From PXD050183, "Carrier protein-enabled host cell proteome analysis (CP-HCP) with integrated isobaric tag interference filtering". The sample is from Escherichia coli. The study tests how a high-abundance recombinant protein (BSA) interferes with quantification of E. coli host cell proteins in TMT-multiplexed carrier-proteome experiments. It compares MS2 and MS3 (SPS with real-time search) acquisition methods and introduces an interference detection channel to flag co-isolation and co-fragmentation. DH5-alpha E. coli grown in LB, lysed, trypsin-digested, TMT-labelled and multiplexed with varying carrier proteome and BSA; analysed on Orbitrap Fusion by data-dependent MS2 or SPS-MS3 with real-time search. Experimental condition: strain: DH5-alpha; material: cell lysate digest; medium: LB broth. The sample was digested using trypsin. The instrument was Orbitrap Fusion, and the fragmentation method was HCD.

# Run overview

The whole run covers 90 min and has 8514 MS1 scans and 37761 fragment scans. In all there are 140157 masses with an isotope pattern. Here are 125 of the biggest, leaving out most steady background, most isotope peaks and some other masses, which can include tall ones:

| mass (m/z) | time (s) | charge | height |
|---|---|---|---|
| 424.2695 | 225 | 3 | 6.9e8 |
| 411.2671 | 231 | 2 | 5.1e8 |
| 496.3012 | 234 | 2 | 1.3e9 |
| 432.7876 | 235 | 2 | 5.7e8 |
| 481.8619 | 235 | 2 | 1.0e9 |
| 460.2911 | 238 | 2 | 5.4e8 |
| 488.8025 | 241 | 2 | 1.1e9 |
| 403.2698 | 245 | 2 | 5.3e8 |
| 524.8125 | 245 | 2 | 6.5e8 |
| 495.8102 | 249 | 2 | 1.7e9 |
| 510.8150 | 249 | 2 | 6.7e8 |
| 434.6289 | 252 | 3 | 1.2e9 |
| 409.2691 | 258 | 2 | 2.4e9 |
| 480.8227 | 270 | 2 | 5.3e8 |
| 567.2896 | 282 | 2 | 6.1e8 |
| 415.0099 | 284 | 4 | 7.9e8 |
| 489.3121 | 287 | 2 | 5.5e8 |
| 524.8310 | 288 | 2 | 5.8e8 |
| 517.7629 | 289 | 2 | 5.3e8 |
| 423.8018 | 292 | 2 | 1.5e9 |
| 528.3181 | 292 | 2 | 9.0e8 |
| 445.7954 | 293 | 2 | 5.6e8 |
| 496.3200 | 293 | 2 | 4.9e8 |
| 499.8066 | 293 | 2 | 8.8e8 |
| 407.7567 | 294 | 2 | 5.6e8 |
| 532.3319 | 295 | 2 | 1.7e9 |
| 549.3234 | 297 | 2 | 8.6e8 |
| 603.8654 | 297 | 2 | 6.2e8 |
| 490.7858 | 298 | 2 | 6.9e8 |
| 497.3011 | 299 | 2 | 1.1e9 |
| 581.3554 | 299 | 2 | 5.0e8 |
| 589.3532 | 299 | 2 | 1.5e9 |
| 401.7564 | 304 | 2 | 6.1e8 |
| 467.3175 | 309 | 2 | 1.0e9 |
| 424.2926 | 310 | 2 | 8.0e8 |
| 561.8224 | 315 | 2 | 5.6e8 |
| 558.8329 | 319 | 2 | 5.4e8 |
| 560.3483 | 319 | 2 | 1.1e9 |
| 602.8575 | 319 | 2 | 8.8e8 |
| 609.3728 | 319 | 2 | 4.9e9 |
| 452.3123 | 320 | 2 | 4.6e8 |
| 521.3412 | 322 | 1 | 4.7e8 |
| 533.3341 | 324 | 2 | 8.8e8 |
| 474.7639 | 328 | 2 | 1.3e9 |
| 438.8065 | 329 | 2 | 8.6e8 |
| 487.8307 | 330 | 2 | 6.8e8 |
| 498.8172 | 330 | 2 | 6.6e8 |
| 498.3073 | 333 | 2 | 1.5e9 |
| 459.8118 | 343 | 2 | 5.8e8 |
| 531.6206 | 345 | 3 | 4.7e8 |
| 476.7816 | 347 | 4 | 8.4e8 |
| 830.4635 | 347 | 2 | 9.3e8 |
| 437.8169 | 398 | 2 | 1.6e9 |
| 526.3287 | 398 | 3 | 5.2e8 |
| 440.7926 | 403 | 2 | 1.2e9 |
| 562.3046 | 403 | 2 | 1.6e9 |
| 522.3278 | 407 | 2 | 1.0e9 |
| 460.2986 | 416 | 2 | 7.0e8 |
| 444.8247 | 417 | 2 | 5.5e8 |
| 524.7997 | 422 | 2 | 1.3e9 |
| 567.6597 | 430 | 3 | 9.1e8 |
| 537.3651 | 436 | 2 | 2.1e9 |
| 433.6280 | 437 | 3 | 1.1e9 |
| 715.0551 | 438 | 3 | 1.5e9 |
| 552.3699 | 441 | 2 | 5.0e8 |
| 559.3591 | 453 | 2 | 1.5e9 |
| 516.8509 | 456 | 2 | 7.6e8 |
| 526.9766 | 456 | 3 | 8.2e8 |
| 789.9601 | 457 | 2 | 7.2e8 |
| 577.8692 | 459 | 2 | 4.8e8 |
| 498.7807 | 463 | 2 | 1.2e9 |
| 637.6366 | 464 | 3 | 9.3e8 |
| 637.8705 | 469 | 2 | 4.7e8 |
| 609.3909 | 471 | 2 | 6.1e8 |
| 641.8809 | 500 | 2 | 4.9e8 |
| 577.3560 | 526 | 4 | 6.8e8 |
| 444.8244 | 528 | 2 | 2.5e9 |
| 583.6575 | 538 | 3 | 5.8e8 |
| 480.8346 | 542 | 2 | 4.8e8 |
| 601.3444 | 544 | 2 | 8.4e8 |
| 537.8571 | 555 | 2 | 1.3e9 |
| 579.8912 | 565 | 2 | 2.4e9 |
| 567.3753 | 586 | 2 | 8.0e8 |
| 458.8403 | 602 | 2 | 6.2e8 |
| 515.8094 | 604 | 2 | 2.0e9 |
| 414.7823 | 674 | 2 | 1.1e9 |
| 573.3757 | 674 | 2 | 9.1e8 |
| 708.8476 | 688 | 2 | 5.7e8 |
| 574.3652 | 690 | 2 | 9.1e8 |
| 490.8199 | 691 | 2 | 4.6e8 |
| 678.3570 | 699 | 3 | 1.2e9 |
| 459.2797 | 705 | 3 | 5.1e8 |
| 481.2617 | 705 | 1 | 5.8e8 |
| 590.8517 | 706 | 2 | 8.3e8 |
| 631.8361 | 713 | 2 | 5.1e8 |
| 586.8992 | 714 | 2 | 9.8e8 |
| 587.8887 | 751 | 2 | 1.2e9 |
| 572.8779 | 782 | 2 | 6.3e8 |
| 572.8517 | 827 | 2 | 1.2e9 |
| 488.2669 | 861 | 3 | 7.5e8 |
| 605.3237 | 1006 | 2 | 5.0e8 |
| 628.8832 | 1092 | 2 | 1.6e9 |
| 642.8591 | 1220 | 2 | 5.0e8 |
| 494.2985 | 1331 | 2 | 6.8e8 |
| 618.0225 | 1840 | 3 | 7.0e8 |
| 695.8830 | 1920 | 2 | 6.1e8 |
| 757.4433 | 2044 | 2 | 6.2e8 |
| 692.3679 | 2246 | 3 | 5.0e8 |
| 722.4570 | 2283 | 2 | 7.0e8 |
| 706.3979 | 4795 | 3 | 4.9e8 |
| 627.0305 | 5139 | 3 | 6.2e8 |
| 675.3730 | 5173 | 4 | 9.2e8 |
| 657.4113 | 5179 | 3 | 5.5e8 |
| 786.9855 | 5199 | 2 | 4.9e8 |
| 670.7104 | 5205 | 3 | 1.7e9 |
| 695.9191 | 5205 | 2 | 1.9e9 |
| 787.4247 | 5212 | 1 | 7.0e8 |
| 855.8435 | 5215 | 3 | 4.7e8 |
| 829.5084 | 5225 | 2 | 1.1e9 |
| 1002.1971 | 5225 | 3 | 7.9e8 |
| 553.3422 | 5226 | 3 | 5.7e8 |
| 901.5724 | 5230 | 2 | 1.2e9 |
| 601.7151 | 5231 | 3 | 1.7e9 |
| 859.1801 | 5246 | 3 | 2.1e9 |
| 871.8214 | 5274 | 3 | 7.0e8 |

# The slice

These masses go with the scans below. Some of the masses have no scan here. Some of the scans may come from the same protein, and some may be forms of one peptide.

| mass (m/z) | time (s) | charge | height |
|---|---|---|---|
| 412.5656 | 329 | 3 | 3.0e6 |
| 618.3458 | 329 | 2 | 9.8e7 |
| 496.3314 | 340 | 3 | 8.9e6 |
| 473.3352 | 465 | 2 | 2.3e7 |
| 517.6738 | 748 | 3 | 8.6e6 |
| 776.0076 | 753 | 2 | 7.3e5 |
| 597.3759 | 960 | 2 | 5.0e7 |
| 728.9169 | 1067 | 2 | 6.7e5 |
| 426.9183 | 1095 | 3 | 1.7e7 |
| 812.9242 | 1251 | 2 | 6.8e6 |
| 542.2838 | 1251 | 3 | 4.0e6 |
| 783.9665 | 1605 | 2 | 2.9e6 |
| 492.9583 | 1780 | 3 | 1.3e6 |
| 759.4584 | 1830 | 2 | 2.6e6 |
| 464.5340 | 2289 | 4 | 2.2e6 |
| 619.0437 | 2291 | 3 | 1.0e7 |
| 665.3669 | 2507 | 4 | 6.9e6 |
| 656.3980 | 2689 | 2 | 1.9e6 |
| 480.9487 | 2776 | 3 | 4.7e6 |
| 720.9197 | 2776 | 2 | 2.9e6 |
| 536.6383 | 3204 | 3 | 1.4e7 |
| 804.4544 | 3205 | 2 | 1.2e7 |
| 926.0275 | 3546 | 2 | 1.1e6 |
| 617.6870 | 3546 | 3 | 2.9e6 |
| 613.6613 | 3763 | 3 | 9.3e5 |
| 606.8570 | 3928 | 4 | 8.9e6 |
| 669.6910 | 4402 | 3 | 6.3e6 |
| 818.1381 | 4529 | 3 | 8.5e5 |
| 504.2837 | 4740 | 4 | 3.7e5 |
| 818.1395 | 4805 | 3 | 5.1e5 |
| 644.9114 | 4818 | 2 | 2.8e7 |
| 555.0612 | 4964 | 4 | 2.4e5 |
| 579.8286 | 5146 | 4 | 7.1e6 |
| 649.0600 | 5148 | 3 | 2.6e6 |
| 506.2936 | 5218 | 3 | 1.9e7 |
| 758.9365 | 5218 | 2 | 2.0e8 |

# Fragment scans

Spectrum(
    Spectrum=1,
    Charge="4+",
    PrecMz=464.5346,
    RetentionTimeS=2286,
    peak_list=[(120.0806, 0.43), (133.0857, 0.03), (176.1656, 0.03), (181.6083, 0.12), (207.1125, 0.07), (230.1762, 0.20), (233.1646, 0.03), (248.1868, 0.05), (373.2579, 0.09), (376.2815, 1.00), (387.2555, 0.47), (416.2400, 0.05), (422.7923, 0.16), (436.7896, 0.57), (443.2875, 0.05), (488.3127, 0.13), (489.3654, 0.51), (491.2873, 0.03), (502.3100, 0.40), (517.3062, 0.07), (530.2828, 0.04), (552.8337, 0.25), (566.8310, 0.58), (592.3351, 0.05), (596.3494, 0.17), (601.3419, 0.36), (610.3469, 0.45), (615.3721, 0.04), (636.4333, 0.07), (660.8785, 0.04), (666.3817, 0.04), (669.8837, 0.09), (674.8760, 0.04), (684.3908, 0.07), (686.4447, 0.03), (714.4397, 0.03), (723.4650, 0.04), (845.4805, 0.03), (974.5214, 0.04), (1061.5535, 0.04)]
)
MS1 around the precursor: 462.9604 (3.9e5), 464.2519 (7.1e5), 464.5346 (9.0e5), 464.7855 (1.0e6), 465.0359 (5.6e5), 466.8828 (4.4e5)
Fragment assignments: y_1 376.2815, y_2 489.3654, y_3 636.4333, y_4 723.4650, b_3++ 387.2555, b_4++ 436.7896, b_5++ 502.3100, b_6++ 566.8310, b_7++ 610.3469, b_7-H2O++ 601.3419, b_8-H2O++ 674.8760, F immonium 120.0806
Matches: {"(tmt)-GK(tmt)EVMESFIK(tmt)": 0.99}

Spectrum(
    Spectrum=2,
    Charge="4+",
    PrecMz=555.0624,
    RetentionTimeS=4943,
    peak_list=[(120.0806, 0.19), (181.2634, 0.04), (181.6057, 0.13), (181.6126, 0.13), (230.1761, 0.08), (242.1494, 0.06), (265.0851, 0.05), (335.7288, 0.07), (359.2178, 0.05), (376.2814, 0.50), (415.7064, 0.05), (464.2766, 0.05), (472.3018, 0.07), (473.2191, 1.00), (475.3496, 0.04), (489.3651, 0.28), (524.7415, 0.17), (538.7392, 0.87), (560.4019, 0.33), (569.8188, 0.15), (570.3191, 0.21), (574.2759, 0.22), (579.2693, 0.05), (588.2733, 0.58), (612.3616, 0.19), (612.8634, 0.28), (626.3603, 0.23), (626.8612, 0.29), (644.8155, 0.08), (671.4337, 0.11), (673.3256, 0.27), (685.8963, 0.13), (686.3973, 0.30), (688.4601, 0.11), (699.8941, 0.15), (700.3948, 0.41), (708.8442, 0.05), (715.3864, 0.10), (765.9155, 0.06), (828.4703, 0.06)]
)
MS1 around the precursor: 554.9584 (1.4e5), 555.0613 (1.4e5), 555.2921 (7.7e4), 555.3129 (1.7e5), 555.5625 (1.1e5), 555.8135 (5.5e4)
Fragment assignments: y_1 376.2814, y_2 489.3651, y_3 560.4019, y_4 688.4601, b_2 464.2766, b_4 715.3864, b_5++ 415.7064, b_6++ 473.2191, b_7++ 538.7392, b_8++ 588.2733, b_9++ 644.8155, b_10++ 673.3256, b_11++ 708.8442, y_4-NH3 671.4337, y_11-NH3++ 685.8963, b_8-H2O++ 579.2693, internal IQ 242.1494
Matches: {"(tmt)-YAHNDDMVIGAIQAIK(tmt)": 0.99}

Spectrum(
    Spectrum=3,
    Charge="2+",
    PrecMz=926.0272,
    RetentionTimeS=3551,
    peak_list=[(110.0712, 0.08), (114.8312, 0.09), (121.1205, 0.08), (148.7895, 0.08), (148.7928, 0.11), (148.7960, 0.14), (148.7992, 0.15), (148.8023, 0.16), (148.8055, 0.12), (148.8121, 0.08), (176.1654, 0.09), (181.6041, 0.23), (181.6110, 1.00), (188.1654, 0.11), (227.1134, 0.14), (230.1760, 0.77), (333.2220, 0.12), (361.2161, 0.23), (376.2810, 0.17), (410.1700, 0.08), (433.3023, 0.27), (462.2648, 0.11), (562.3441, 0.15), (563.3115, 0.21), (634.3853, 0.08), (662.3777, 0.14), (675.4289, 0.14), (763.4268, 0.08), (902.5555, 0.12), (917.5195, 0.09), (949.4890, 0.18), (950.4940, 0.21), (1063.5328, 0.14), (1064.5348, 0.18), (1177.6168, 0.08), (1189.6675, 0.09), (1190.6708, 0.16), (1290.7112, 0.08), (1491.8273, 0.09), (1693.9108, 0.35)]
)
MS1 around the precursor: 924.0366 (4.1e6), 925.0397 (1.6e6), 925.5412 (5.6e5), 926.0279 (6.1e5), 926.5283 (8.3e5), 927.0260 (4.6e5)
Fragment assignments: y_1 376.2810, y_2 433.3023, y_3 562.3441, y_4 675.4289, y_6 902.5555, y_9 1189.6675, b_1 361.2161, b_2 462.2648, b_3 563.3115, b_4 662.3777, b_5 763.4268, b_7 949.4890, b_8 1063.5328, a_1 333.2220, a_4 634.3853, parent-NH3++ 917.5195, b_7 13C 950.4940, b_8 13C 1064.5348
Matches: {"(tmt)-MTTVTADNILEGK(tmt)": 0.99}

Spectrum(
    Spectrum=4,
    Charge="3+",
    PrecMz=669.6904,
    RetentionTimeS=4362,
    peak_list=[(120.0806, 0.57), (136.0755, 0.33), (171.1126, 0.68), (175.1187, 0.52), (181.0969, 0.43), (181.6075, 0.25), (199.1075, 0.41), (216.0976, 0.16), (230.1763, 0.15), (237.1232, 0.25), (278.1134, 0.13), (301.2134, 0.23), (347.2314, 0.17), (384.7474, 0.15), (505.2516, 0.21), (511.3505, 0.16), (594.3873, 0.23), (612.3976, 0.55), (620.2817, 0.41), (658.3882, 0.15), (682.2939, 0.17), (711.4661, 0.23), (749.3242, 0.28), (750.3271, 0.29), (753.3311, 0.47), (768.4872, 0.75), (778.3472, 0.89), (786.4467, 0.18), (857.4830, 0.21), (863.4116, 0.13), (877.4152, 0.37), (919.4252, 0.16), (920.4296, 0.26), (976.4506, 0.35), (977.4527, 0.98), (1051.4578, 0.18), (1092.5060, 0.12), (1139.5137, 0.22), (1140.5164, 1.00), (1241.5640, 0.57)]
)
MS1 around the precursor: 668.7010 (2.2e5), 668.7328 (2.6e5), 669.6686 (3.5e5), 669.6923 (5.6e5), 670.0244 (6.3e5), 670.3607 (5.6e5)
Fragment assignments: y_1 175.1187, y_4 505.2516, y_7 778.3472, y_8 877.4152, y_10 1092.5060, y_11++ 620.2817, b_3 511.3505, b_4 612.3976, b_5 711.4661, b_6 768.4872, b_4-H2O 594.3873, F immonium 120.0806
Matches: {"(tmt)-APLTVGFSQVGSESGWR": 0.99}

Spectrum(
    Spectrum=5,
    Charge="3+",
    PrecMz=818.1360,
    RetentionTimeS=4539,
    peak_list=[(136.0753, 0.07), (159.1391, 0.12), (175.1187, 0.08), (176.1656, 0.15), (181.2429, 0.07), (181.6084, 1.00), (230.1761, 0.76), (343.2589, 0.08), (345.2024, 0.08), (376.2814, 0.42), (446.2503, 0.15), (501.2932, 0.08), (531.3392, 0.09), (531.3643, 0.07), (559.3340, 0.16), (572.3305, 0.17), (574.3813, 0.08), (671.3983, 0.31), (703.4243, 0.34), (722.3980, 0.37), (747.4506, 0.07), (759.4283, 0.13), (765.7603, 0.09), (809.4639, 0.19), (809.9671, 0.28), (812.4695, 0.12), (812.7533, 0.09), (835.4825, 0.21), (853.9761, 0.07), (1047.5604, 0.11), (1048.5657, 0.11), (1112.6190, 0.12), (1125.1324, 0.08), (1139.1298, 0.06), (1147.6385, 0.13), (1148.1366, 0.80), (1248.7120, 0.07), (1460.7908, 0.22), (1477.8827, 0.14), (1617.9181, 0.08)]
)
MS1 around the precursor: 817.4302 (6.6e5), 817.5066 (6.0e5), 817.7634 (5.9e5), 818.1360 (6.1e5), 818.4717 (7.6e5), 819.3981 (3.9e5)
Fragment assignments: y_1 376.2814, y_4 747.4506, y_8++ 703.4243, y_10 1617.9181, y_10++ 809.4639, b_1 345.2024, b_2 446.2503, b_3 559.3340, b_4 722.3980, b_5 835.4825, b_7 1047.5604, a_3 531.3392, parent-NH3+++ 812.4695, Y immonium 136.0753, y_10++ 13C 809.9671, b_7 13C 1048.5657
Matches: {"(tmt)-S(fo)TLYLPDTAK(tmt)EELEK(tmt)": 0.85, "(tmt)-ST(fo)LYLPDTAK(tmt)EELEK(tmt)": 0.05}
The peaks do not settle the modification site.

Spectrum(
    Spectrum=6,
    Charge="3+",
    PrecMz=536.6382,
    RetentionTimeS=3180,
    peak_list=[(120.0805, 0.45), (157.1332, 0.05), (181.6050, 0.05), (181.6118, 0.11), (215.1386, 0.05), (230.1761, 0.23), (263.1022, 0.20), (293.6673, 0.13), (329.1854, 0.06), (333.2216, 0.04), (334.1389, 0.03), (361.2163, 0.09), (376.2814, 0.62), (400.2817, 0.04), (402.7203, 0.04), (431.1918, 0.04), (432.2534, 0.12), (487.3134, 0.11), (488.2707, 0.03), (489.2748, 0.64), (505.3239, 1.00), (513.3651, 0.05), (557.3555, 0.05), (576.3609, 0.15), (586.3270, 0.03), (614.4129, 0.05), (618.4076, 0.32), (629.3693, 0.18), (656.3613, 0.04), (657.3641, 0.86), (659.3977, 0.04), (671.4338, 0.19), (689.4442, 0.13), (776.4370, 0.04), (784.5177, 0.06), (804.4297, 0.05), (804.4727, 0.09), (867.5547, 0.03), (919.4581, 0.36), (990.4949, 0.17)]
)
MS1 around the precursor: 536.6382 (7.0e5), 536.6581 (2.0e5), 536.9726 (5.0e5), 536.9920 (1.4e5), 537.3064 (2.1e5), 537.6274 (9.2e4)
Fragment assignments: y_1 376.2814, y_2 505.3239, y_3 618.4076, y_4 689.4442, y_5 804.4727, b_1 361.2163, b_2 432.2534, b_3 489.2748, b_4 586.3270, b_5 657.3641, b_6 804.4297, b_7 919.4581, b_8 990.4949, y_2-H2O 487.3134, y_4-H2O 671.4338, a_1 333.2216, a_5 629.3693, a_6 776.4370, F immonium 120.0805
Matches: {"(tmt)-MAGPAFDALEK(tmt)": 0.99}

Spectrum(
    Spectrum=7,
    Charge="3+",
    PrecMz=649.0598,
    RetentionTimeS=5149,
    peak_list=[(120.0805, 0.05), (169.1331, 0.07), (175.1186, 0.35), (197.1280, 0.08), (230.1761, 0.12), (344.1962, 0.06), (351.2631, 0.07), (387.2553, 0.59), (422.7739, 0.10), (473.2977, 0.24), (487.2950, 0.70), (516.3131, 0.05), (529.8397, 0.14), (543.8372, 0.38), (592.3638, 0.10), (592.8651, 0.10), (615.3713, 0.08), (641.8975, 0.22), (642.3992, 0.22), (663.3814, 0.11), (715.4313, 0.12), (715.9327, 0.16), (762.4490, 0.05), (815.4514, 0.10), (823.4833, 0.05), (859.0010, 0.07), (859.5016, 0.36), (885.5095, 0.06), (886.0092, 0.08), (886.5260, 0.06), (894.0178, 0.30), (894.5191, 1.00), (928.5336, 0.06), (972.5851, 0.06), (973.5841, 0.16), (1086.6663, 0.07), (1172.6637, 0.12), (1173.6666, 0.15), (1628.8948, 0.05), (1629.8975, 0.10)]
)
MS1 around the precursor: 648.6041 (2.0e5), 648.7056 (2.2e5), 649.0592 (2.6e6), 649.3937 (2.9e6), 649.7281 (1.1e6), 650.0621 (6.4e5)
Fragment assignments: y_1 175.1186, y_4 516.3131, y_5 663.3814, y_6 762.4490, y_7 859.5016, y_8 972.5851, y_10 1172.6637, b_3++ 387.2553, b_4++ 422.7739, b_5 973.5841, b_5++ 487.2950, b_6 1086.6663, b_6++ 543.8372, b_7++ 592.3638, b_8++ 641.8975, b_9++ 715.4313, b_12++ 886.0092, internal PV-CO 169.1331, internal PV 197.1280, internal K(tmt)D 473.2977, F immonium 120.0805, b_7++ 13C 592.8651, b_8++ 13C 642.3992, b_9++ 13C 715.9327, y_10 13C 1173.6666
Matches: {"(tmt)-AK(tmt)DAEIPVFLLDR": 0.99}

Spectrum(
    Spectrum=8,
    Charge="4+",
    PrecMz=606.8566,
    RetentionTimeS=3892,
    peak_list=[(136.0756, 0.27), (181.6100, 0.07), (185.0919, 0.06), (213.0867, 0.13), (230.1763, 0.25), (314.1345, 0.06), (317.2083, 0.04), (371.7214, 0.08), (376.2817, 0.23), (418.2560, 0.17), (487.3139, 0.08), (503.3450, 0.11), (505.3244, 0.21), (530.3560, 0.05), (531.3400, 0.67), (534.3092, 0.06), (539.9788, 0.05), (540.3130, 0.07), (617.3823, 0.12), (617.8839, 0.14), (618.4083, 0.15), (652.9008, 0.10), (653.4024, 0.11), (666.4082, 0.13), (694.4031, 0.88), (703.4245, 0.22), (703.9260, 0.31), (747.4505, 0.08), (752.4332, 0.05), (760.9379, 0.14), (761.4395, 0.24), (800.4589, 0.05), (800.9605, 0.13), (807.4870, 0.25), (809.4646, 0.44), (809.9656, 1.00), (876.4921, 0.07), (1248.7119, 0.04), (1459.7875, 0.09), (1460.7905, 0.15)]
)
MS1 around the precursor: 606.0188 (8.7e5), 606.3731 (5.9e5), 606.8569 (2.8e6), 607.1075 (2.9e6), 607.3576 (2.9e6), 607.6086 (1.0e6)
Relative to scan 5, the neutral mass is about 27.99 Da lighter. Shared peaks include scan 5's y_1, y_4, y_8++ and y_10++. Moved by the same mass: that scan's b_1 to 317.2083, b_2 to 418.2560, b_3 to 531.3400, b_4 to 694.4031, b_5 to 807.4870.
Fragment assignments: y_1 376.2817, y_2 505.3244, y_3 618.4083, y_4 747.4505, y_5 876.4921, y_6++ 617.3823, y_7++ 652.9008, y_8++ 703.4245, y_9++ 760.9379, y_10++ 809.4646, y_10+++ 539.9788, b_1 317.2083, b_2 418.2560, b_3 531.3400, b_4 694.4031, b_5 807.4870, y_2-H2O 487.3139, y_10-H2O++ 800.4589, a_3 503.3450, a_4 666.4082, internal PD-CO 185.0919, internal PD 213.0867, internal TAK(tmt) 530.3560, Y immonium 136.0756, y_10+++ 13C 540.3130, y_6++ 13C 617.8839, y_7++ 13C 653.4024, y_8++ 13C 703.9260, y_9++ 13C 761.4395
Matches: {"(tmt)-STLYLPDTAK(tmt)EELEK(tmt)": 0.99}

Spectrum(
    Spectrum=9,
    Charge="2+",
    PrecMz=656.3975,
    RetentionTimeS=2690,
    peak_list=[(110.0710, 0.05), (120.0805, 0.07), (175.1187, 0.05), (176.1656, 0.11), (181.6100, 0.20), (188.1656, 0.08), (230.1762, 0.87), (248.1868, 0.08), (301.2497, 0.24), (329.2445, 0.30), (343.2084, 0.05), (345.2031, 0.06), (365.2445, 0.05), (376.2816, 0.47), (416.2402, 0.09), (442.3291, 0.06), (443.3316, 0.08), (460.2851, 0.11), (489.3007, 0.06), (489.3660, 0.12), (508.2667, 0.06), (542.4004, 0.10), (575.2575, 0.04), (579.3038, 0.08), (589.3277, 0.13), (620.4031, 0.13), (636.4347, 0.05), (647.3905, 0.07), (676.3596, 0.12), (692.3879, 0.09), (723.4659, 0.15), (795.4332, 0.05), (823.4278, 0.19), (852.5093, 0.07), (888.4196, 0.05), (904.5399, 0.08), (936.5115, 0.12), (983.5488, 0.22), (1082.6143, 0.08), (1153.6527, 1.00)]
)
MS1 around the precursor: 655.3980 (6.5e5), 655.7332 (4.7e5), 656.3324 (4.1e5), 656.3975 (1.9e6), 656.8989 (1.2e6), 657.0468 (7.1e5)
Against scan 1, this peptide measures about 543.33 Da lighter. Recurring here: that scan's y_1, y_2, y_3 and y_4.
Fragment assignments: y_1 376.2816, y_2 489.3660, y_3 636.4347, y_4 723.4659, y_5 852.5093, y_6 983.5488, b_1 329.2445, b_2 460.2851, b_3 589.3277, b_4 676.3596, b_5 823.4278, b_6 936.5115, a_1 301.2497, a_5 795.4332, parent-H2O++ 647.3905, F immonium 120.0805
Matches: {"(tmt)-VMESFIK(tmt)": 0.99}

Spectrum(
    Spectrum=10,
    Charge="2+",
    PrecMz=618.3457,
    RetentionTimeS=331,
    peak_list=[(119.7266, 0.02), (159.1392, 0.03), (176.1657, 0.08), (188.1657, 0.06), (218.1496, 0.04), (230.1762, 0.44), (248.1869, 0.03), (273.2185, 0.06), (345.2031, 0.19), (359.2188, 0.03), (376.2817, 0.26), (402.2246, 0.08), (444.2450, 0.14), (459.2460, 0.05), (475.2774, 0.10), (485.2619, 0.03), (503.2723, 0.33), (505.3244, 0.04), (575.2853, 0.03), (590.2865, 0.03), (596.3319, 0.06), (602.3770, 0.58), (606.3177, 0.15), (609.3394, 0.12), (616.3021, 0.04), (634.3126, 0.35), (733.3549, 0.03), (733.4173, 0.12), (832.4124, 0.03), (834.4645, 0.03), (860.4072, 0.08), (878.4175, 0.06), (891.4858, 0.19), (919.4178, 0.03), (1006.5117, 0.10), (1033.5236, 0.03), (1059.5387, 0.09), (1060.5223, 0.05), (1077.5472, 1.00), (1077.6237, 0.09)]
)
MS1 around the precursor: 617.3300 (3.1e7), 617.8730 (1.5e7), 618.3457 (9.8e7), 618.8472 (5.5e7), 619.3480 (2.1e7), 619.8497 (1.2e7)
Fragment assignments: y_1 376.2817, y_2 505.3244, y_3 602.3770, y_4 733.4173, y_5 834.4645, y_6 891.4858, b_1 345.2031, b_2 402.2246, b_3 503.2723, b_4 634.3126, b_6 860.4072, b_3-H2O 485.2619, b_4-H2O 616.3021, a_3 475.2774, a_4 606.3177, a_6 832.4124, parent-H2O++ 609.3394
Matches: {"(tmt)-DGTMPEK(tmt)": 0.99}

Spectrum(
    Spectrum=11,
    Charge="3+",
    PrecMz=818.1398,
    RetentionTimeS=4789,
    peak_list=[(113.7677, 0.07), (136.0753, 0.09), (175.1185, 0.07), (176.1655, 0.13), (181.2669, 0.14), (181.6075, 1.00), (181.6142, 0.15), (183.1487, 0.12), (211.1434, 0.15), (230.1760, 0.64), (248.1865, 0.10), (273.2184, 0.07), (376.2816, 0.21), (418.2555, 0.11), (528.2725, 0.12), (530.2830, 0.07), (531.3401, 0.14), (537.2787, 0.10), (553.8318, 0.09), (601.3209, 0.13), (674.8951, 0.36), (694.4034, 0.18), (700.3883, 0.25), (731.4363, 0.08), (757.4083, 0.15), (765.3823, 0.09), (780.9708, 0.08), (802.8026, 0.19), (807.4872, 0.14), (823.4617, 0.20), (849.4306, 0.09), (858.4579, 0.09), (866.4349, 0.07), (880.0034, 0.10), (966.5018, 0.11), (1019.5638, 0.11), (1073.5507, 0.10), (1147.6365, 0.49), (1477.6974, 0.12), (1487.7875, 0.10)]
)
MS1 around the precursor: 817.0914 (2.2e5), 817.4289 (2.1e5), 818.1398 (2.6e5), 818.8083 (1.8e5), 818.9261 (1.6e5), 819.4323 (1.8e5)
Fragment assignments: y_1 376.2816, y_10++ 823.4617, y_11++ 880.0034, b_2 418.2555, b_3 531.3401, b_4 694.4034, b_5 807.4872, b_7 1019.5638, Y immonium 136.0753
Matches: {"(tmt)-STLYLPDT(fo)AK(tmt)EELEK(tmt)": 0.35}

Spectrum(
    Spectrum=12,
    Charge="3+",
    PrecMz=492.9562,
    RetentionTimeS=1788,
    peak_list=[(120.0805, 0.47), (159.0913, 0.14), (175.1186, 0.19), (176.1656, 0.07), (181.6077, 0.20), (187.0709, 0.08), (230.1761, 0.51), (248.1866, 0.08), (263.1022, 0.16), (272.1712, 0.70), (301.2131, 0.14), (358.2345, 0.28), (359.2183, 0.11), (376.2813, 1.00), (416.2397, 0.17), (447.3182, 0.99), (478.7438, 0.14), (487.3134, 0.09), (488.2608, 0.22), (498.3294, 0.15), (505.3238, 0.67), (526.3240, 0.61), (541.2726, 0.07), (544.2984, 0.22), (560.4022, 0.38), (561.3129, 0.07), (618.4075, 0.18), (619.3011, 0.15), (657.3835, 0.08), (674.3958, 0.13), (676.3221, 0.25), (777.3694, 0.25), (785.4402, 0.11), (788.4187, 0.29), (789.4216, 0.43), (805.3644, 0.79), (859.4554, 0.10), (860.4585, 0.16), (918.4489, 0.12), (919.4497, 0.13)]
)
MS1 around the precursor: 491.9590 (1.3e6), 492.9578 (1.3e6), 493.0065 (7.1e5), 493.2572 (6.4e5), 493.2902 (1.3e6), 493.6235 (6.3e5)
Relative to scan 6, this peptide measures about 131.05 Da lighter. Shared peaks include scan 6's y_1, y_2 and y_3. Shifted by that mass: that scan's b_2 to 301.2131 (b_1 here), b_3 to 358.2345 (b_2 here), b_5 to 526.3240 (b_4 here), b_7 to 788.4187 (b_6 here), b_8 to 859.4554 (b_7 here).
Fragment assignments: y_1 376.2813, y_2 505.3238, y_3 618.4075, b_1 301.2131, b_2 358.2345, b_4 526.3240, b_6 788.4187, b_7 859.4554, y_2-H2O 487.3134, a_4 498.3294, F immonium 120.0805
Matches: {"(tmt)-AGPAFDALEK(tmt)": 0.99}

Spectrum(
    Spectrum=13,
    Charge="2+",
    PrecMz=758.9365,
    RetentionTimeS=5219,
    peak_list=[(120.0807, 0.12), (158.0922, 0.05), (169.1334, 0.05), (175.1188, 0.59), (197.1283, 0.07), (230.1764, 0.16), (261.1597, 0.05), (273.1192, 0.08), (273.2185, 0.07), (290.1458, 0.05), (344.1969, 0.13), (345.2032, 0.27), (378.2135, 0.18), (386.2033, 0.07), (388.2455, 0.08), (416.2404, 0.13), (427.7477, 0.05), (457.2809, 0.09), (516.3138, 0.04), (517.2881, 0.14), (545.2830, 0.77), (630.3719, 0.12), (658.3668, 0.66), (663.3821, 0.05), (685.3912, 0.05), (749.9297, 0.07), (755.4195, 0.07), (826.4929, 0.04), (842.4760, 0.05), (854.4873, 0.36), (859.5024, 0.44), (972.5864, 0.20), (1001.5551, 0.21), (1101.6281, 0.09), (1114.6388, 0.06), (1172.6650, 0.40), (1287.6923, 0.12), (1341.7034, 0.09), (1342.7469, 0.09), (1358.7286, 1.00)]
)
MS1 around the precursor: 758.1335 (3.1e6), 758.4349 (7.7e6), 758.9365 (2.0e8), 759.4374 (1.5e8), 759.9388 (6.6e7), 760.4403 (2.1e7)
Against scan 7, the neutral mass is about 428.30 Da lighter. Recurring here: that scan's y_1, y_4, y_5, y_7, y_8 and y_10. Shifted by that mass: scan 7's b_5 to 545.2830 (b_3 here), b_6 to 658.3668 (b_4 here).
Fragment assignments: y_1 175.1188, y_2 290.1458, y_4 516.3138, y_5 663.3821, y_7 859.5024, y_8 972.5864, y_9 1101.6281, y_10 1172.6650, b_1 345.2032, b_2 416.2404, b_3 545.2830, b_4 658.3668, b_5 755.4195, b_6 854.4873, b_7 1001.5551, b_8 1114.6388, b_10 1342.7469, y_1-NH3 158.0922, y_2-NH3 273.1192, y_3-NH3 386.2033, y_7-NH3 842.4760, a_2 388.2455, a_3 517.2881, a_6 826.4929, parent-H2O++ 749.9297, internal PV-CO 169.1334, internal PV 197.1283, internal FL 261.1597, internal PVF 344.1969, internal IPVF 457.2809, internal PVFLLD 685.3912, F immonium 120.0807
Matches: {"(tmt)-DAEIPVFLLDR": 0.99}

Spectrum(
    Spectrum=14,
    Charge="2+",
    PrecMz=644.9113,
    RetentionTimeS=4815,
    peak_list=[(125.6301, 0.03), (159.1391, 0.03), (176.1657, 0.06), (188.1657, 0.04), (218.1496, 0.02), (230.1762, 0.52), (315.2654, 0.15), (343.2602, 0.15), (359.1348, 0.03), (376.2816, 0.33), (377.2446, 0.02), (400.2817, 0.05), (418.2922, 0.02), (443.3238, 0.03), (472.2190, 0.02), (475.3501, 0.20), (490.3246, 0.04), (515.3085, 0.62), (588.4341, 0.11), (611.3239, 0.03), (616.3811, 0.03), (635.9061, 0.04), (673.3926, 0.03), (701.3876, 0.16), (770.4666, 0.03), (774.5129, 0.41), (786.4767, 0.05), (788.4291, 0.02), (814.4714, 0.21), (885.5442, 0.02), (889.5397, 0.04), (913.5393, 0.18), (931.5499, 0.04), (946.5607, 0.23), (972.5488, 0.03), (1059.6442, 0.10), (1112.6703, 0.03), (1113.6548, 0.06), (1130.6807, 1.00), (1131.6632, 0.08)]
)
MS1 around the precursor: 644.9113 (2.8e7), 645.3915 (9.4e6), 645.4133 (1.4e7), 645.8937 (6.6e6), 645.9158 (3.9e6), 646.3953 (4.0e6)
Fragment assignments: y_1 376.2816, y_2 475.3501, y_3 588.4341, y_4 774.5129, y_5 889.5397, y_6 946.5607, b_1 343.2602, b_2 400.2817, b_3 515.3085, b_4 701.3876, b_5 814.4714, b_6 913.5393, a_1 315.2654, a_4 673.3926, a_5 786.4767, a_6 885.5442, parent-H2O++ 635.9061
Matches: {"(tmt)-IGDWLVK(tmt)": 0.99}

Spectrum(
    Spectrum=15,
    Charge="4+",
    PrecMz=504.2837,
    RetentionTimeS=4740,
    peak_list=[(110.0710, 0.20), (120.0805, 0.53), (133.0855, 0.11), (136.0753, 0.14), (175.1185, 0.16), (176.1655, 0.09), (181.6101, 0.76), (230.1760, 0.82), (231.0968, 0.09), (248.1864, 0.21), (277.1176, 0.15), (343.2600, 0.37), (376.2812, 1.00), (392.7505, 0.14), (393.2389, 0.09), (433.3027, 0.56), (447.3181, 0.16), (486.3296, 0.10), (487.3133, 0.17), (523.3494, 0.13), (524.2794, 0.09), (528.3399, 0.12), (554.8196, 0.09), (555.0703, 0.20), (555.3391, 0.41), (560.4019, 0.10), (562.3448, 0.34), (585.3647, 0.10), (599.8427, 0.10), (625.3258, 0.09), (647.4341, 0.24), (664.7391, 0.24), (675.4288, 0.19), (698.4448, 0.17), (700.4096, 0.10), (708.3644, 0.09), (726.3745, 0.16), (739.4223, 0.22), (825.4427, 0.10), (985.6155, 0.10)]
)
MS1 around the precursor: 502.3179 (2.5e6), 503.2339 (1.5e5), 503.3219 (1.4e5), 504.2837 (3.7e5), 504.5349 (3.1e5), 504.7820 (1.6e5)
Relative to scan 3, the neutral mass is about 163.07 Da heavier. Shared peaks include that scan's y_1, y_2, y_3 and y_4. Shifted by that mass: that scan's b_1 to 524.2794 (b_2 here), b_2 to 625.3258 (b_3 here), b_3 to 726.3745 (b_4 here), b_4 to 825.4427 (b_5 here).
Fragment assignments: y_1 376.2812, y_2 433.3027, y_3 562.3448, y_4 675.4288, b_1 393.2389, b_2 524.2794, b_3 625.3258, b_4 726.3745, b_5 825.4427, b_4-H2O 708.3644, Y immonium 136.0753
Matches: {"(tmt)-YMTTVTADNILEGK(tmt)": 0.99}

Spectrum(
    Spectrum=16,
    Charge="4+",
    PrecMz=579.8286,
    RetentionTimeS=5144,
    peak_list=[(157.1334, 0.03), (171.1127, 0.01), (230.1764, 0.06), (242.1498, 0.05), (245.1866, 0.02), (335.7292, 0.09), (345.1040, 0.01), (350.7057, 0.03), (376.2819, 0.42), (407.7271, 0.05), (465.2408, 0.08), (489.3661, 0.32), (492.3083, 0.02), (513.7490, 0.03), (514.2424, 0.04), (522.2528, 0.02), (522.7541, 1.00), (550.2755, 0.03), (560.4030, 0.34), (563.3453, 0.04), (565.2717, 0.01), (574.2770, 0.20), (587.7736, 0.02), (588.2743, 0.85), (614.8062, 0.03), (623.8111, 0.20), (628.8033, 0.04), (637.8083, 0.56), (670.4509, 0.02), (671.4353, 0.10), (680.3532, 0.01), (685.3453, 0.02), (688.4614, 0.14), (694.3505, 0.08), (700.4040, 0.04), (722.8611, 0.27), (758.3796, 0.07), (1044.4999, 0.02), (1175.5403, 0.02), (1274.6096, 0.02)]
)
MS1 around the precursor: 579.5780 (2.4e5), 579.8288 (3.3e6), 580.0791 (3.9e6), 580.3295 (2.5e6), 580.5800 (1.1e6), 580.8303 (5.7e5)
Against scan 2, this peptide measures about 99.06 Da heavier. Shared peaks include that scan's y_1, y_2, y_3 and y_4. Moved by the same mass, divided by the ion's charge: that scan's b_2 to 563.3453 (b_3 here), b_5++ to 465.2408 (b_6++ here), b_6++ to 522.7541 (b_7++ here), b_7++ to 588.2743 (b_8++ here), b_8++ to 637.8083 (b_9++ here).
Fragment assignments: y_1 376.2819, y_2 489.3661, y_2++ 245.1866, y_3 560.4030, y_4 688.4614, b_2 492.3083, b_3 563.3453, b_4 700.4040, b_4++ 350.7057, b_5++ 407.7271, b_6++ 465.2408, b_7 1044.4999, b_7++ 522.7541, b_8 1175.5403, b_8++ 588.2743, b_9 1274.6096, b_9++ 637.8083, b_10++ 694.3505, b_11++ 722.8611, b_12++ 758.3796, y_4-H2O 670.4509, y_4-NH3 671.4353, b_7-H2O++ 513.7490, b_7-NH3++ 514.2424, b_9-H2O++ 628.8033, b_10-H2O++ 685.3453, internal IG 171.1127, internal IQ 242.1498, internal NDD 345.1040
Matches: {"(tmt)-VYAHNDDMVIGAIQAIK(tmt)": 0.99}

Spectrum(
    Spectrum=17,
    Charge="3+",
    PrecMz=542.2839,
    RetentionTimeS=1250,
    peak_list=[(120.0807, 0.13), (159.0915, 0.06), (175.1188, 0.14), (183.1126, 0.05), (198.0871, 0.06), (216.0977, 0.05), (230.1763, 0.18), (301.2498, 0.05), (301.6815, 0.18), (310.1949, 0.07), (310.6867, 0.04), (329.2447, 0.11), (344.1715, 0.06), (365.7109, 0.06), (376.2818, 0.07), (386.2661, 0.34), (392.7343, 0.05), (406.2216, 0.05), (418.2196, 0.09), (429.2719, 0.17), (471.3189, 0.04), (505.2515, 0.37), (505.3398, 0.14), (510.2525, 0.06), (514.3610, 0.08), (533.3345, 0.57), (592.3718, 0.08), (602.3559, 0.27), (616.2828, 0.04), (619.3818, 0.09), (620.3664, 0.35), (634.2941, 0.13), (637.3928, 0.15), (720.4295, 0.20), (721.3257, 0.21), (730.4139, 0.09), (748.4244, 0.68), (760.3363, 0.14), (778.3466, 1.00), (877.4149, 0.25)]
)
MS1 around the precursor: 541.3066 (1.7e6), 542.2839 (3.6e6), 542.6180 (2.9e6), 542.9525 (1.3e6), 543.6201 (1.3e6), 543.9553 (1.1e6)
Relative to scan 4, the neutral mass is about 382.22 Da lighter. The peaks in common include scan 4's y_1, y_4, y_7 and y_8.
Fragment assignments: y_1 175.1188, y_3 418.2196, y_4 505.2515, y_5 634.2941, y_6 721.3257, y_7 778.3466, y_8 877.4149, b_4 620.3664, b_5 748.4244, y_2-NH3 344.1715, y_5-H2O 616.2828, y_7-H2O 760.3363, b_4-H2O 602.3559, b_5-H2O 730.4139, internal SQ-H2O 198.0871, internal SQ 216.0977, F immonium 120.0807, W immonium 159.0915
Matches: {"(tmt)-VGFSQVGSESGWR": 0.99}

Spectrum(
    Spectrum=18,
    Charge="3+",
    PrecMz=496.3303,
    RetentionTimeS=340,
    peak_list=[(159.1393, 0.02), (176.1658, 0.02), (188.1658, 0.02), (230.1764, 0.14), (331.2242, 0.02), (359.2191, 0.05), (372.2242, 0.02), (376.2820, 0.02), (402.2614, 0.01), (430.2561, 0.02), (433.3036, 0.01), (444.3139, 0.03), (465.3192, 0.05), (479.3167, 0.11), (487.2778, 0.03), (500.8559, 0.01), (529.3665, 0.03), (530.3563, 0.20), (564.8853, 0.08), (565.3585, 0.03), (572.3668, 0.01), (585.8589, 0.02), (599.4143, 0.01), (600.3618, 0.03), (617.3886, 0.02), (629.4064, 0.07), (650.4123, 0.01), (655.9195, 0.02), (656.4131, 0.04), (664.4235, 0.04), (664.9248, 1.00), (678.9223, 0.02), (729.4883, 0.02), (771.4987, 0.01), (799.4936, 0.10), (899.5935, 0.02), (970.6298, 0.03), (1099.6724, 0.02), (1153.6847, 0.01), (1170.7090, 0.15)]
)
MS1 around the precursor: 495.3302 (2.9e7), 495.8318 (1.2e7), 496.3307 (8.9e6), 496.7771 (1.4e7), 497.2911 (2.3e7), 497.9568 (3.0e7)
Fragment assignments: y_1 376.2820, y_2 433.3036, y_3 530.3563, y_4++ 444.3139, y_5++ 500.8559, y_6++ 529.3665, y_7++ 564.8853, b_1 359.2191, b_2 430.2561, b_3 487.2778, b_4 600.3618, b_5++ 479.3167, a_1 331.2242, a_2 402.2614, a_4 572.3668, internal AGLK(tmt) 599.4143
Matches: {"(tmt)-EAGLK(tmt)PGK(tmt)": 0.99}

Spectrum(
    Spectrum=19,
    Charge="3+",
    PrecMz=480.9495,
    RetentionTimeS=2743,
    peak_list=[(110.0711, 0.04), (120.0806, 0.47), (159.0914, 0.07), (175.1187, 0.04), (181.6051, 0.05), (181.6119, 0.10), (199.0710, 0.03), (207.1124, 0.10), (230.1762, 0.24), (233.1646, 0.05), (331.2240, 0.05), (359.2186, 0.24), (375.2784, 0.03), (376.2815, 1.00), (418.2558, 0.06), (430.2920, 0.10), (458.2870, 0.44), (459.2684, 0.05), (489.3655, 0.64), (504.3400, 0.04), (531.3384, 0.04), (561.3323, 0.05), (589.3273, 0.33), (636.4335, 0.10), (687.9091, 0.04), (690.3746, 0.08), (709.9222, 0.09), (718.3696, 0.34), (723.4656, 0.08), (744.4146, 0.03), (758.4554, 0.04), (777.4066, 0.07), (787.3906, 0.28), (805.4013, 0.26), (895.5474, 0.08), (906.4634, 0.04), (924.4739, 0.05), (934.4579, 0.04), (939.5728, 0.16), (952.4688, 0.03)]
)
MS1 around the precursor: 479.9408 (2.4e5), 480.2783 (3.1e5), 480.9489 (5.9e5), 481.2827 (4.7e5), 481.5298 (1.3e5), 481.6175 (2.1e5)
Against scan 9, the neutral mass is about 129.05 Da heavier. Shared peaks include that scan's y_1, y_2, y_3 and y_4. Shifted by that mass: scan 9's b_1 to 458.2870 (b_2 here), b_2 to 589.3273 (b_3 here), b_3 to 718.3696 (b_4 here), b_4 to 805.4013 (b_5 here), b_5 to 952.4688 (b_6 here).
Fragment assignments: y_1 376.2815, y_2 489.3655, y_3 636.4335, y_4 723.4656, b_1 359.2186, b_2 458.2870, b_3 589.3273, b_4 718.3696, b_5 805.4013, b_6 952.4688, b_5-H2O 787.3906, b_6-H2O 934.4579, a_1 331.2240, a_2 430.2920, a_3 561.3323, a_4 690.3746, a_5 777.4066, a_6 924.4739, F immonium 120.0806
Matches: {"(tmt)-EVMESFIK(tmt)": 0.99}

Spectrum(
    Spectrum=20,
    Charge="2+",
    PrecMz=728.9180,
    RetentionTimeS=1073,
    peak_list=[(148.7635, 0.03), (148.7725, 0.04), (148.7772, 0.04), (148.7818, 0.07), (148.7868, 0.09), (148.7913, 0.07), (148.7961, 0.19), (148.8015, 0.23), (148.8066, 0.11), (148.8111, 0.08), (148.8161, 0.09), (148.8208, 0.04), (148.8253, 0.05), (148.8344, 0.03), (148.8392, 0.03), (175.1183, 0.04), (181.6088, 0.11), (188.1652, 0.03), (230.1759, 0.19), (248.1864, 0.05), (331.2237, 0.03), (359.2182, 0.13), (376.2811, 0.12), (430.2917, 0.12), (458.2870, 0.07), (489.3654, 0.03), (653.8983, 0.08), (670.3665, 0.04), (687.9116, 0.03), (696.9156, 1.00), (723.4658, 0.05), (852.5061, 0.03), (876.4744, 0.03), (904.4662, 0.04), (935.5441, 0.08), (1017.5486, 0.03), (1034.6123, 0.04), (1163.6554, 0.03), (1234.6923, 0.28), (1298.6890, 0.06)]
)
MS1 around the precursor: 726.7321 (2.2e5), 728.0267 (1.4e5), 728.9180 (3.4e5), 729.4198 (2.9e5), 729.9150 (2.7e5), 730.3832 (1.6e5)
Against scan 19, the neutral mass is about 15.99 Da heavier. Shared peaks include scan 19's b_1, b_2, y_1, y_2 and y_4.
Fragment assignments: y_1 376.2811, y_2 489.3654, y_4 723.4658, y_5 852.5061, b_1 359.2182, b_2 458.2870, b_4-CH4SO 670.3665, b_6-CH4SO 904.4662, a_1 331.2237, a_2 430.2917, parent-CH4SO++ 696.9156
Matches: {"(tmt)-EVM(ox)ESFIK(tmt)": 0.99}

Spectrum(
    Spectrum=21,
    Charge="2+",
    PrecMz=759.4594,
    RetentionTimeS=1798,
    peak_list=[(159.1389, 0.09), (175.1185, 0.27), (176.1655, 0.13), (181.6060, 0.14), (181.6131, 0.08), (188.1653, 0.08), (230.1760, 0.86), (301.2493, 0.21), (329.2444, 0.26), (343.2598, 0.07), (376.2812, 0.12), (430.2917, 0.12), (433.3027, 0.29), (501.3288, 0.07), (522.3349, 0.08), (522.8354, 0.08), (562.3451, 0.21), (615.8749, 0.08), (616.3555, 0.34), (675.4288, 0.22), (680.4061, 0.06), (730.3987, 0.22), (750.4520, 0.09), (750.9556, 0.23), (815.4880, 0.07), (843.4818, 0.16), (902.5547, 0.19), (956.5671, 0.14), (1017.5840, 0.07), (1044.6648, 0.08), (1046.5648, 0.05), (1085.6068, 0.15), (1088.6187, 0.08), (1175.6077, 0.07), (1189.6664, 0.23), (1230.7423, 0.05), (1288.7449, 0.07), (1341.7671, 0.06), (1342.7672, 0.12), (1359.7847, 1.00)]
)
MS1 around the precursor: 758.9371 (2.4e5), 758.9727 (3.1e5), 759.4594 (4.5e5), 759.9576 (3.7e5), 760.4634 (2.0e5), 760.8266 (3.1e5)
Against scan 3, this peptide measures about 333.14 Da lighter. The peaks in common include scan 3's y_1, y_2, y_3, y_4, y_6 and y_9. Moved by the same mass: that scan's b_4 to 329.2444 (b_1 here), b_5 to 430.2917 (b_2 here), b_7 to 616.3555 (b_4 here), b_8 to 730.3987 (b_5 here).
Fragment assignments: y_1 376.2812, y_2 433.3027, y_3 562.3451, y_4 675.4288, y_6 902.5547, y_7 1017.5840, y_8 1088.6187, y_9 1189.6664, b_1 329.2444, b_2 430.2917, b_3 501.3288, b_4 616.3555, b_5 730.3987, b_6 843.4818, b_7 956.5671, b_8 1085.6068, a_1 301.2493, a_6 815.4880, parent-H2O++ 750.4520, parent-NH3++ 750.9556
Matches: {"(tmt)-VTADNILEGK(tmt)": 0.99}

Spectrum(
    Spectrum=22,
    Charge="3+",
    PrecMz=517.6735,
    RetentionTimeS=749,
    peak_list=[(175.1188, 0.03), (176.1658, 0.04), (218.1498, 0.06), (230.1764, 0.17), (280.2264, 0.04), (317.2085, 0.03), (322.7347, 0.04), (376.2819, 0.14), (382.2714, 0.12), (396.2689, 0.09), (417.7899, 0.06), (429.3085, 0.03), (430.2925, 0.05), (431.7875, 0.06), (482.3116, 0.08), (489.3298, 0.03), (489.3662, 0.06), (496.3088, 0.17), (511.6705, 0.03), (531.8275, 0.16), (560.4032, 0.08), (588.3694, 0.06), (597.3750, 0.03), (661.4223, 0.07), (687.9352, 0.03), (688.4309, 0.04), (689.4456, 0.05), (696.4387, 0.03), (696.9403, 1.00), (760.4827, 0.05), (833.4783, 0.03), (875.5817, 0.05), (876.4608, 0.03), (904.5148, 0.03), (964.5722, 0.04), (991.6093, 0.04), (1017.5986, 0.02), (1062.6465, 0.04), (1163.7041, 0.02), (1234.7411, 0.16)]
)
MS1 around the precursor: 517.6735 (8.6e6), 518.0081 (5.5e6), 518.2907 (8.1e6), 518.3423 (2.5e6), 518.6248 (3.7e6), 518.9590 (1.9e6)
Fragment assignments: y_1 376.2819, y_2 489.3662, y_3 560.4032, y_4 689.4456, y_5 760.4827, y_7 964.5722, b_2++ 322.7347, b_3++ 396.2689, b_4++ 431.7875, b_5 991.6093, b_5++ 496.3088, b_6 1062.6465, b_6++ 531.8275, b_7++ 588.3694, parent-H2O+++ 511.6705
Matches: {"(tmt)-K(tmt)GFAEAIK(tmt)": 0.99}

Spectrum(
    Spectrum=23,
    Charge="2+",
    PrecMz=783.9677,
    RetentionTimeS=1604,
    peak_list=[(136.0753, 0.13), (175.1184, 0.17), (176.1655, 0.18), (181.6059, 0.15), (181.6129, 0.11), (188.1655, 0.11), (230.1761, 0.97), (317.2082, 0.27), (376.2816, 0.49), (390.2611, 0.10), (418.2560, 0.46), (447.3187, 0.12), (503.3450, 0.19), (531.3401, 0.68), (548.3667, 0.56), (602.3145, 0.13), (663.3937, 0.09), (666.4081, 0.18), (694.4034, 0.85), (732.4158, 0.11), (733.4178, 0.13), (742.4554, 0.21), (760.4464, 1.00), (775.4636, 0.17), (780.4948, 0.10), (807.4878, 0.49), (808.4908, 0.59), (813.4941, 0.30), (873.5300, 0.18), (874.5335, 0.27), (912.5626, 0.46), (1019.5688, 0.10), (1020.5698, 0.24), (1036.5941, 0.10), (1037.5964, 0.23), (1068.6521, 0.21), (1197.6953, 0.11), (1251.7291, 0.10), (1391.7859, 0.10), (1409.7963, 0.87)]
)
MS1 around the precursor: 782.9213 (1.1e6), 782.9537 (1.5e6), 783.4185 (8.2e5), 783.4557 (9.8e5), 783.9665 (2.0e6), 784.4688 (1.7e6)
Against scan 8, the neutral mass is about 857.48 Da lighter. Shared peaks include scan 8's b_1, b_2, b_3, b_4, b_5 and y_1.
Fragment assignments: y_1 376.2816, y_2 447.3187, y_3 548.3667, y_4 663.3937, y_5 760.4464, y_6 873.5300, y_7 1036.5941, b_1 317.2082, b_2 418.2560, b_3 531.3401, b_4 694.4034, b_5 807.4878, b_7 1019.5688, a_2 390.2611, a_3 503.3450, a_4 666.4081, parent-NH3++ 775.4636, Y immonium 136.0753
Matches: {"(tmt)-STLYLPDTAK(tmt)": 0.99}

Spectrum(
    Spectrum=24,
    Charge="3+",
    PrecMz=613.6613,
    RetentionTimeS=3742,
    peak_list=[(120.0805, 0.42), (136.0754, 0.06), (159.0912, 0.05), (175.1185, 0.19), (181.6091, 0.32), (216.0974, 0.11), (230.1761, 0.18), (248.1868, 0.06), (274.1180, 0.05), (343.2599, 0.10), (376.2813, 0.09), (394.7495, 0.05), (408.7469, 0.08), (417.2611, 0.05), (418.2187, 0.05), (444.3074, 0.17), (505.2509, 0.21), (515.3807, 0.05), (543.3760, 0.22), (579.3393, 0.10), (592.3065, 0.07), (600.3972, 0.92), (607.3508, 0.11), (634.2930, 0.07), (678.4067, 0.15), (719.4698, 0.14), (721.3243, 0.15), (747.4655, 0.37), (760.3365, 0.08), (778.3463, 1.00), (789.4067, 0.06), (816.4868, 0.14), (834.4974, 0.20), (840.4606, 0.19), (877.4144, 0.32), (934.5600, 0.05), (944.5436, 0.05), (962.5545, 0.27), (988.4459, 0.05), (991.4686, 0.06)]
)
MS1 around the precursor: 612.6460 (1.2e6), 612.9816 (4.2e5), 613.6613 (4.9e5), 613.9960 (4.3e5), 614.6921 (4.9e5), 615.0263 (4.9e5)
Against scan 4, the neutral mass is about 168.09 Da lighter. Recurring here: scan 4's y_1, y_4, y_7 and y_8. Shifted by that mass: scan 4's b_3 to 343.2599 (b_1 here), b_4 to 444.3074 (b_2 here), b_5 to 543.3760 (b_3 here), b_6 to 600.3972 (b_4 here).
Fragment assignments: y_1 175.1185, y_3 418.2187, y_4 505.2509, y_5 634.2930, y_6 721.3243, y_7 778.3463, y_8 877.4144, b_1 343.2599, b_2 444.3074, b_3 543.3760, b_4 600.3972, b_5 747.4655, b_6 834.4974, b_7 962.5545, y_7-H2O 760.3365, y_9-NH3 988.4459, b_6-H2O 816.4868, b_7-H2O 944.5436, a_3 515.3807, a_5 719.4698, a_7 934.5600, internal SQ 216.0974, F immonium 120.0805, W immonium 159.0912
Matches: {"(tmt)-LTVGFSQVGSESGWR": 0.99}

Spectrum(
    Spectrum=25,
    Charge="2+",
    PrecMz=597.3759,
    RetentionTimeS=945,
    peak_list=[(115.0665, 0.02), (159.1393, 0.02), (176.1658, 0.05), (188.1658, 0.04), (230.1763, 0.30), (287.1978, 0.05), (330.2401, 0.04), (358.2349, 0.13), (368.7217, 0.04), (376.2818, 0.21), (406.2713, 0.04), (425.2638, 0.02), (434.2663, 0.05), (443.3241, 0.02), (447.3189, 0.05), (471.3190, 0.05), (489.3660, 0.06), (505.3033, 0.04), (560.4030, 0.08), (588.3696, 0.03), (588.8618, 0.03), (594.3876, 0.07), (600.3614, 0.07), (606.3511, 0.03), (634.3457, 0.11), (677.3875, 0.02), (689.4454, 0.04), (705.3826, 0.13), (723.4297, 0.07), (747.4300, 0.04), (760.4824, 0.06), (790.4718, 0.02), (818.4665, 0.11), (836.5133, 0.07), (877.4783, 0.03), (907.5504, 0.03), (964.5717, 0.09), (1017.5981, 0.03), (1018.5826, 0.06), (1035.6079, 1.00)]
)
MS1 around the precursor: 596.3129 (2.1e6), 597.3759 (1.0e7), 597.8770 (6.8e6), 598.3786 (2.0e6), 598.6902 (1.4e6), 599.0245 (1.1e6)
Compared with scan 22, the neutral mass is about 357.26 Da lighter. The peaks in common include scan 22's y_1, y_2, y_3, y_4 and y_5. Moved by the same mass: scan 22's b_5 to 634.3457 (b_4 here), b_6 to 705.3826 (b_5 here).
Fragment assignments: y_1 376.2818, y_2 489.3660, y_3 560.4030, y_4 689.4454, y_5 760.4824, y_6 907.5504, b_1 287.1978, b_2 434.2663, b_3 505.3033, b_4 634.3457, b_5 705.3826, b_6 818.4665, a_2 406.2713, a_4 606.3511, a_5 677.3875, a_6 790.4718, parent-H2O++ 588.3696, parent-NH3++ 588.8618
Matches: {"(tmt)-GFAEAIK(tmt)": 0.99}

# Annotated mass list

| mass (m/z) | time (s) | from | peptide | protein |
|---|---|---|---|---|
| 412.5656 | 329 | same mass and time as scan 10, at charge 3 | (tmt)-DGTMPEK(tmt) | ytfQ |
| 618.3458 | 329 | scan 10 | (tmt)-DGTMPEK(tmt) | ytfQ |
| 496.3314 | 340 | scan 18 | (tmt)-EAGLK(tmt)PGK(tmt) | ytfQ |
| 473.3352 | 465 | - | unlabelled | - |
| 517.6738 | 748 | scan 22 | (tmt)-K(tmt)GFAEAIK(tmt) | ytfQ |
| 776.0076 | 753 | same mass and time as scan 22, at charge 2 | (tmt)-K(tmt)GFAEAIK(tmt) | ytfQ |
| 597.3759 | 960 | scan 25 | (tmt)-GFAEAIK(tmt) | ytfQ |
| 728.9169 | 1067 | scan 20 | (tmt)-EVM(ox)ESFIK(tmt) | ytfQ |
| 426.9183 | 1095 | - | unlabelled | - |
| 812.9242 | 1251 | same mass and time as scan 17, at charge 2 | (tmt)-VGFSQVGSESGWR | ytfQ |
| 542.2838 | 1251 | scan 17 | (tmt)-VGFSQVGSESGWR | ytfQ |
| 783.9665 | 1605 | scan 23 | (tmt)-STLYLPDTAK(tmt) | ytfQ |
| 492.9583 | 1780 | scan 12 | (tmt)-AGPAFDALEK(tmt) | ytfQ |
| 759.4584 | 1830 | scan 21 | (tmt)-VTADNILEGK(tmt) | ytfQ |
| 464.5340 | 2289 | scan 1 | (tmt)-GK(tmt)EVMESFIK(tmt) | ytfQ |
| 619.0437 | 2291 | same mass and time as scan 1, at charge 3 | (tmt)-GK(tmt)EVMESFIK(tmt) | ytfQ |
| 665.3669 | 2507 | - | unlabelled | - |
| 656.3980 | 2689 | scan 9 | (tmt)-VMESFIK(tmt) | ytfQ |
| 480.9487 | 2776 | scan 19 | (tmt)-EVMESFIK(tmt) | ytfQ |
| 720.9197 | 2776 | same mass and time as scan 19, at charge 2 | (tmt)-EVMESFIK(tmt) | ytfQ |
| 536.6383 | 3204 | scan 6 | (tmt)-MAGPAFDALEK(tmt) | ytfQ |
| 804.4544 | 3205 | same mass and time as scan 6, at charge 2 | (tmt)-MAGPAFDALEK(tmt) | ytfQ |
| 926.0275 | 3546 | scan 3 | (tmt)-MTTVTADNILEGK(tmt) | ytfQ |
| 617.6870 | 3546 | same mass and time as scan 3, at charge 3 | (tmt)-MTTVTADNILEGK(tmt) | ytfQ |
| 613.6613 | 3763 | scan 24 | (tmt)-LTVGFSQVGSESGWR | ytfQ |
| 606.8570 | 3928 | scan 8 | (tmt)-STLYLPDTAK(tmt)EELEK(tmt) | ytfQ |
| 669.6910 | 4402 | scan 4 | (tmt)-APLTVGFSQVGSESGWR | ytfQ |
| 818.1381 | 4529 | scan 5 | (tmt)-S(fo)TLYLPDTAK(tmt)EELEK(tmt) (site uncertain) | ytfQ |
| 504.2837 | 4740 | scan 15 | (tmt)-YMTTVTADNILEGK(tmt) | ytfQ |
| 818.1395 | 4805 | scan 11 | (tmt)-STLYLPDT(fo)AK(tmt)EELEK(tmt) (only a guess) | ytfQ, if the peptide is right |
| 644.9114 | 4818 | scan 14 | (tmt)-IGDWLVK(tmt) | ytfQ |
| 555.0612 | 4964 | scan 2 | (tmt)-YAHNDDMVIGAIQAIK(tmt) | ytfQ |
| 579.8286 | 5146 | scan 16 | (tmt)-VYAHNDDMVIGAIQAIK(tmt) | ytfQ |
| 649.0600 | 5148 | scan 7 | (tmt)-AK(tmt)DAEIPVFLLDR | ytfQ |
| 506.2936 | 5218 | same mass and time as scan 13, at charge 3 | (tmt)-DAEIPVFLLDR | ytfQ |
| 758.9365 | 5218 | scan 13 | (tmt)-DAEIPVFLLDR | ytfQ |

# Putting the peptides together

- Scans 1, 2, 3, 4, 5, 6, 7, 8, 9, 10, 12, 13, 14, 15, 16, 17, 18, 19, 20, 21, 22, 23, 24 and 25: 22 peptides of Galactofuranose-binding protein YtfQ (ytfQ, P39325). These scans cover residues 22-38, 100-112, 122-135, 137-143, 169-176, 196-205, 216-240, 272-282, 286-292 and 298-312 of its 318 residues. Scan 11 may belong here too.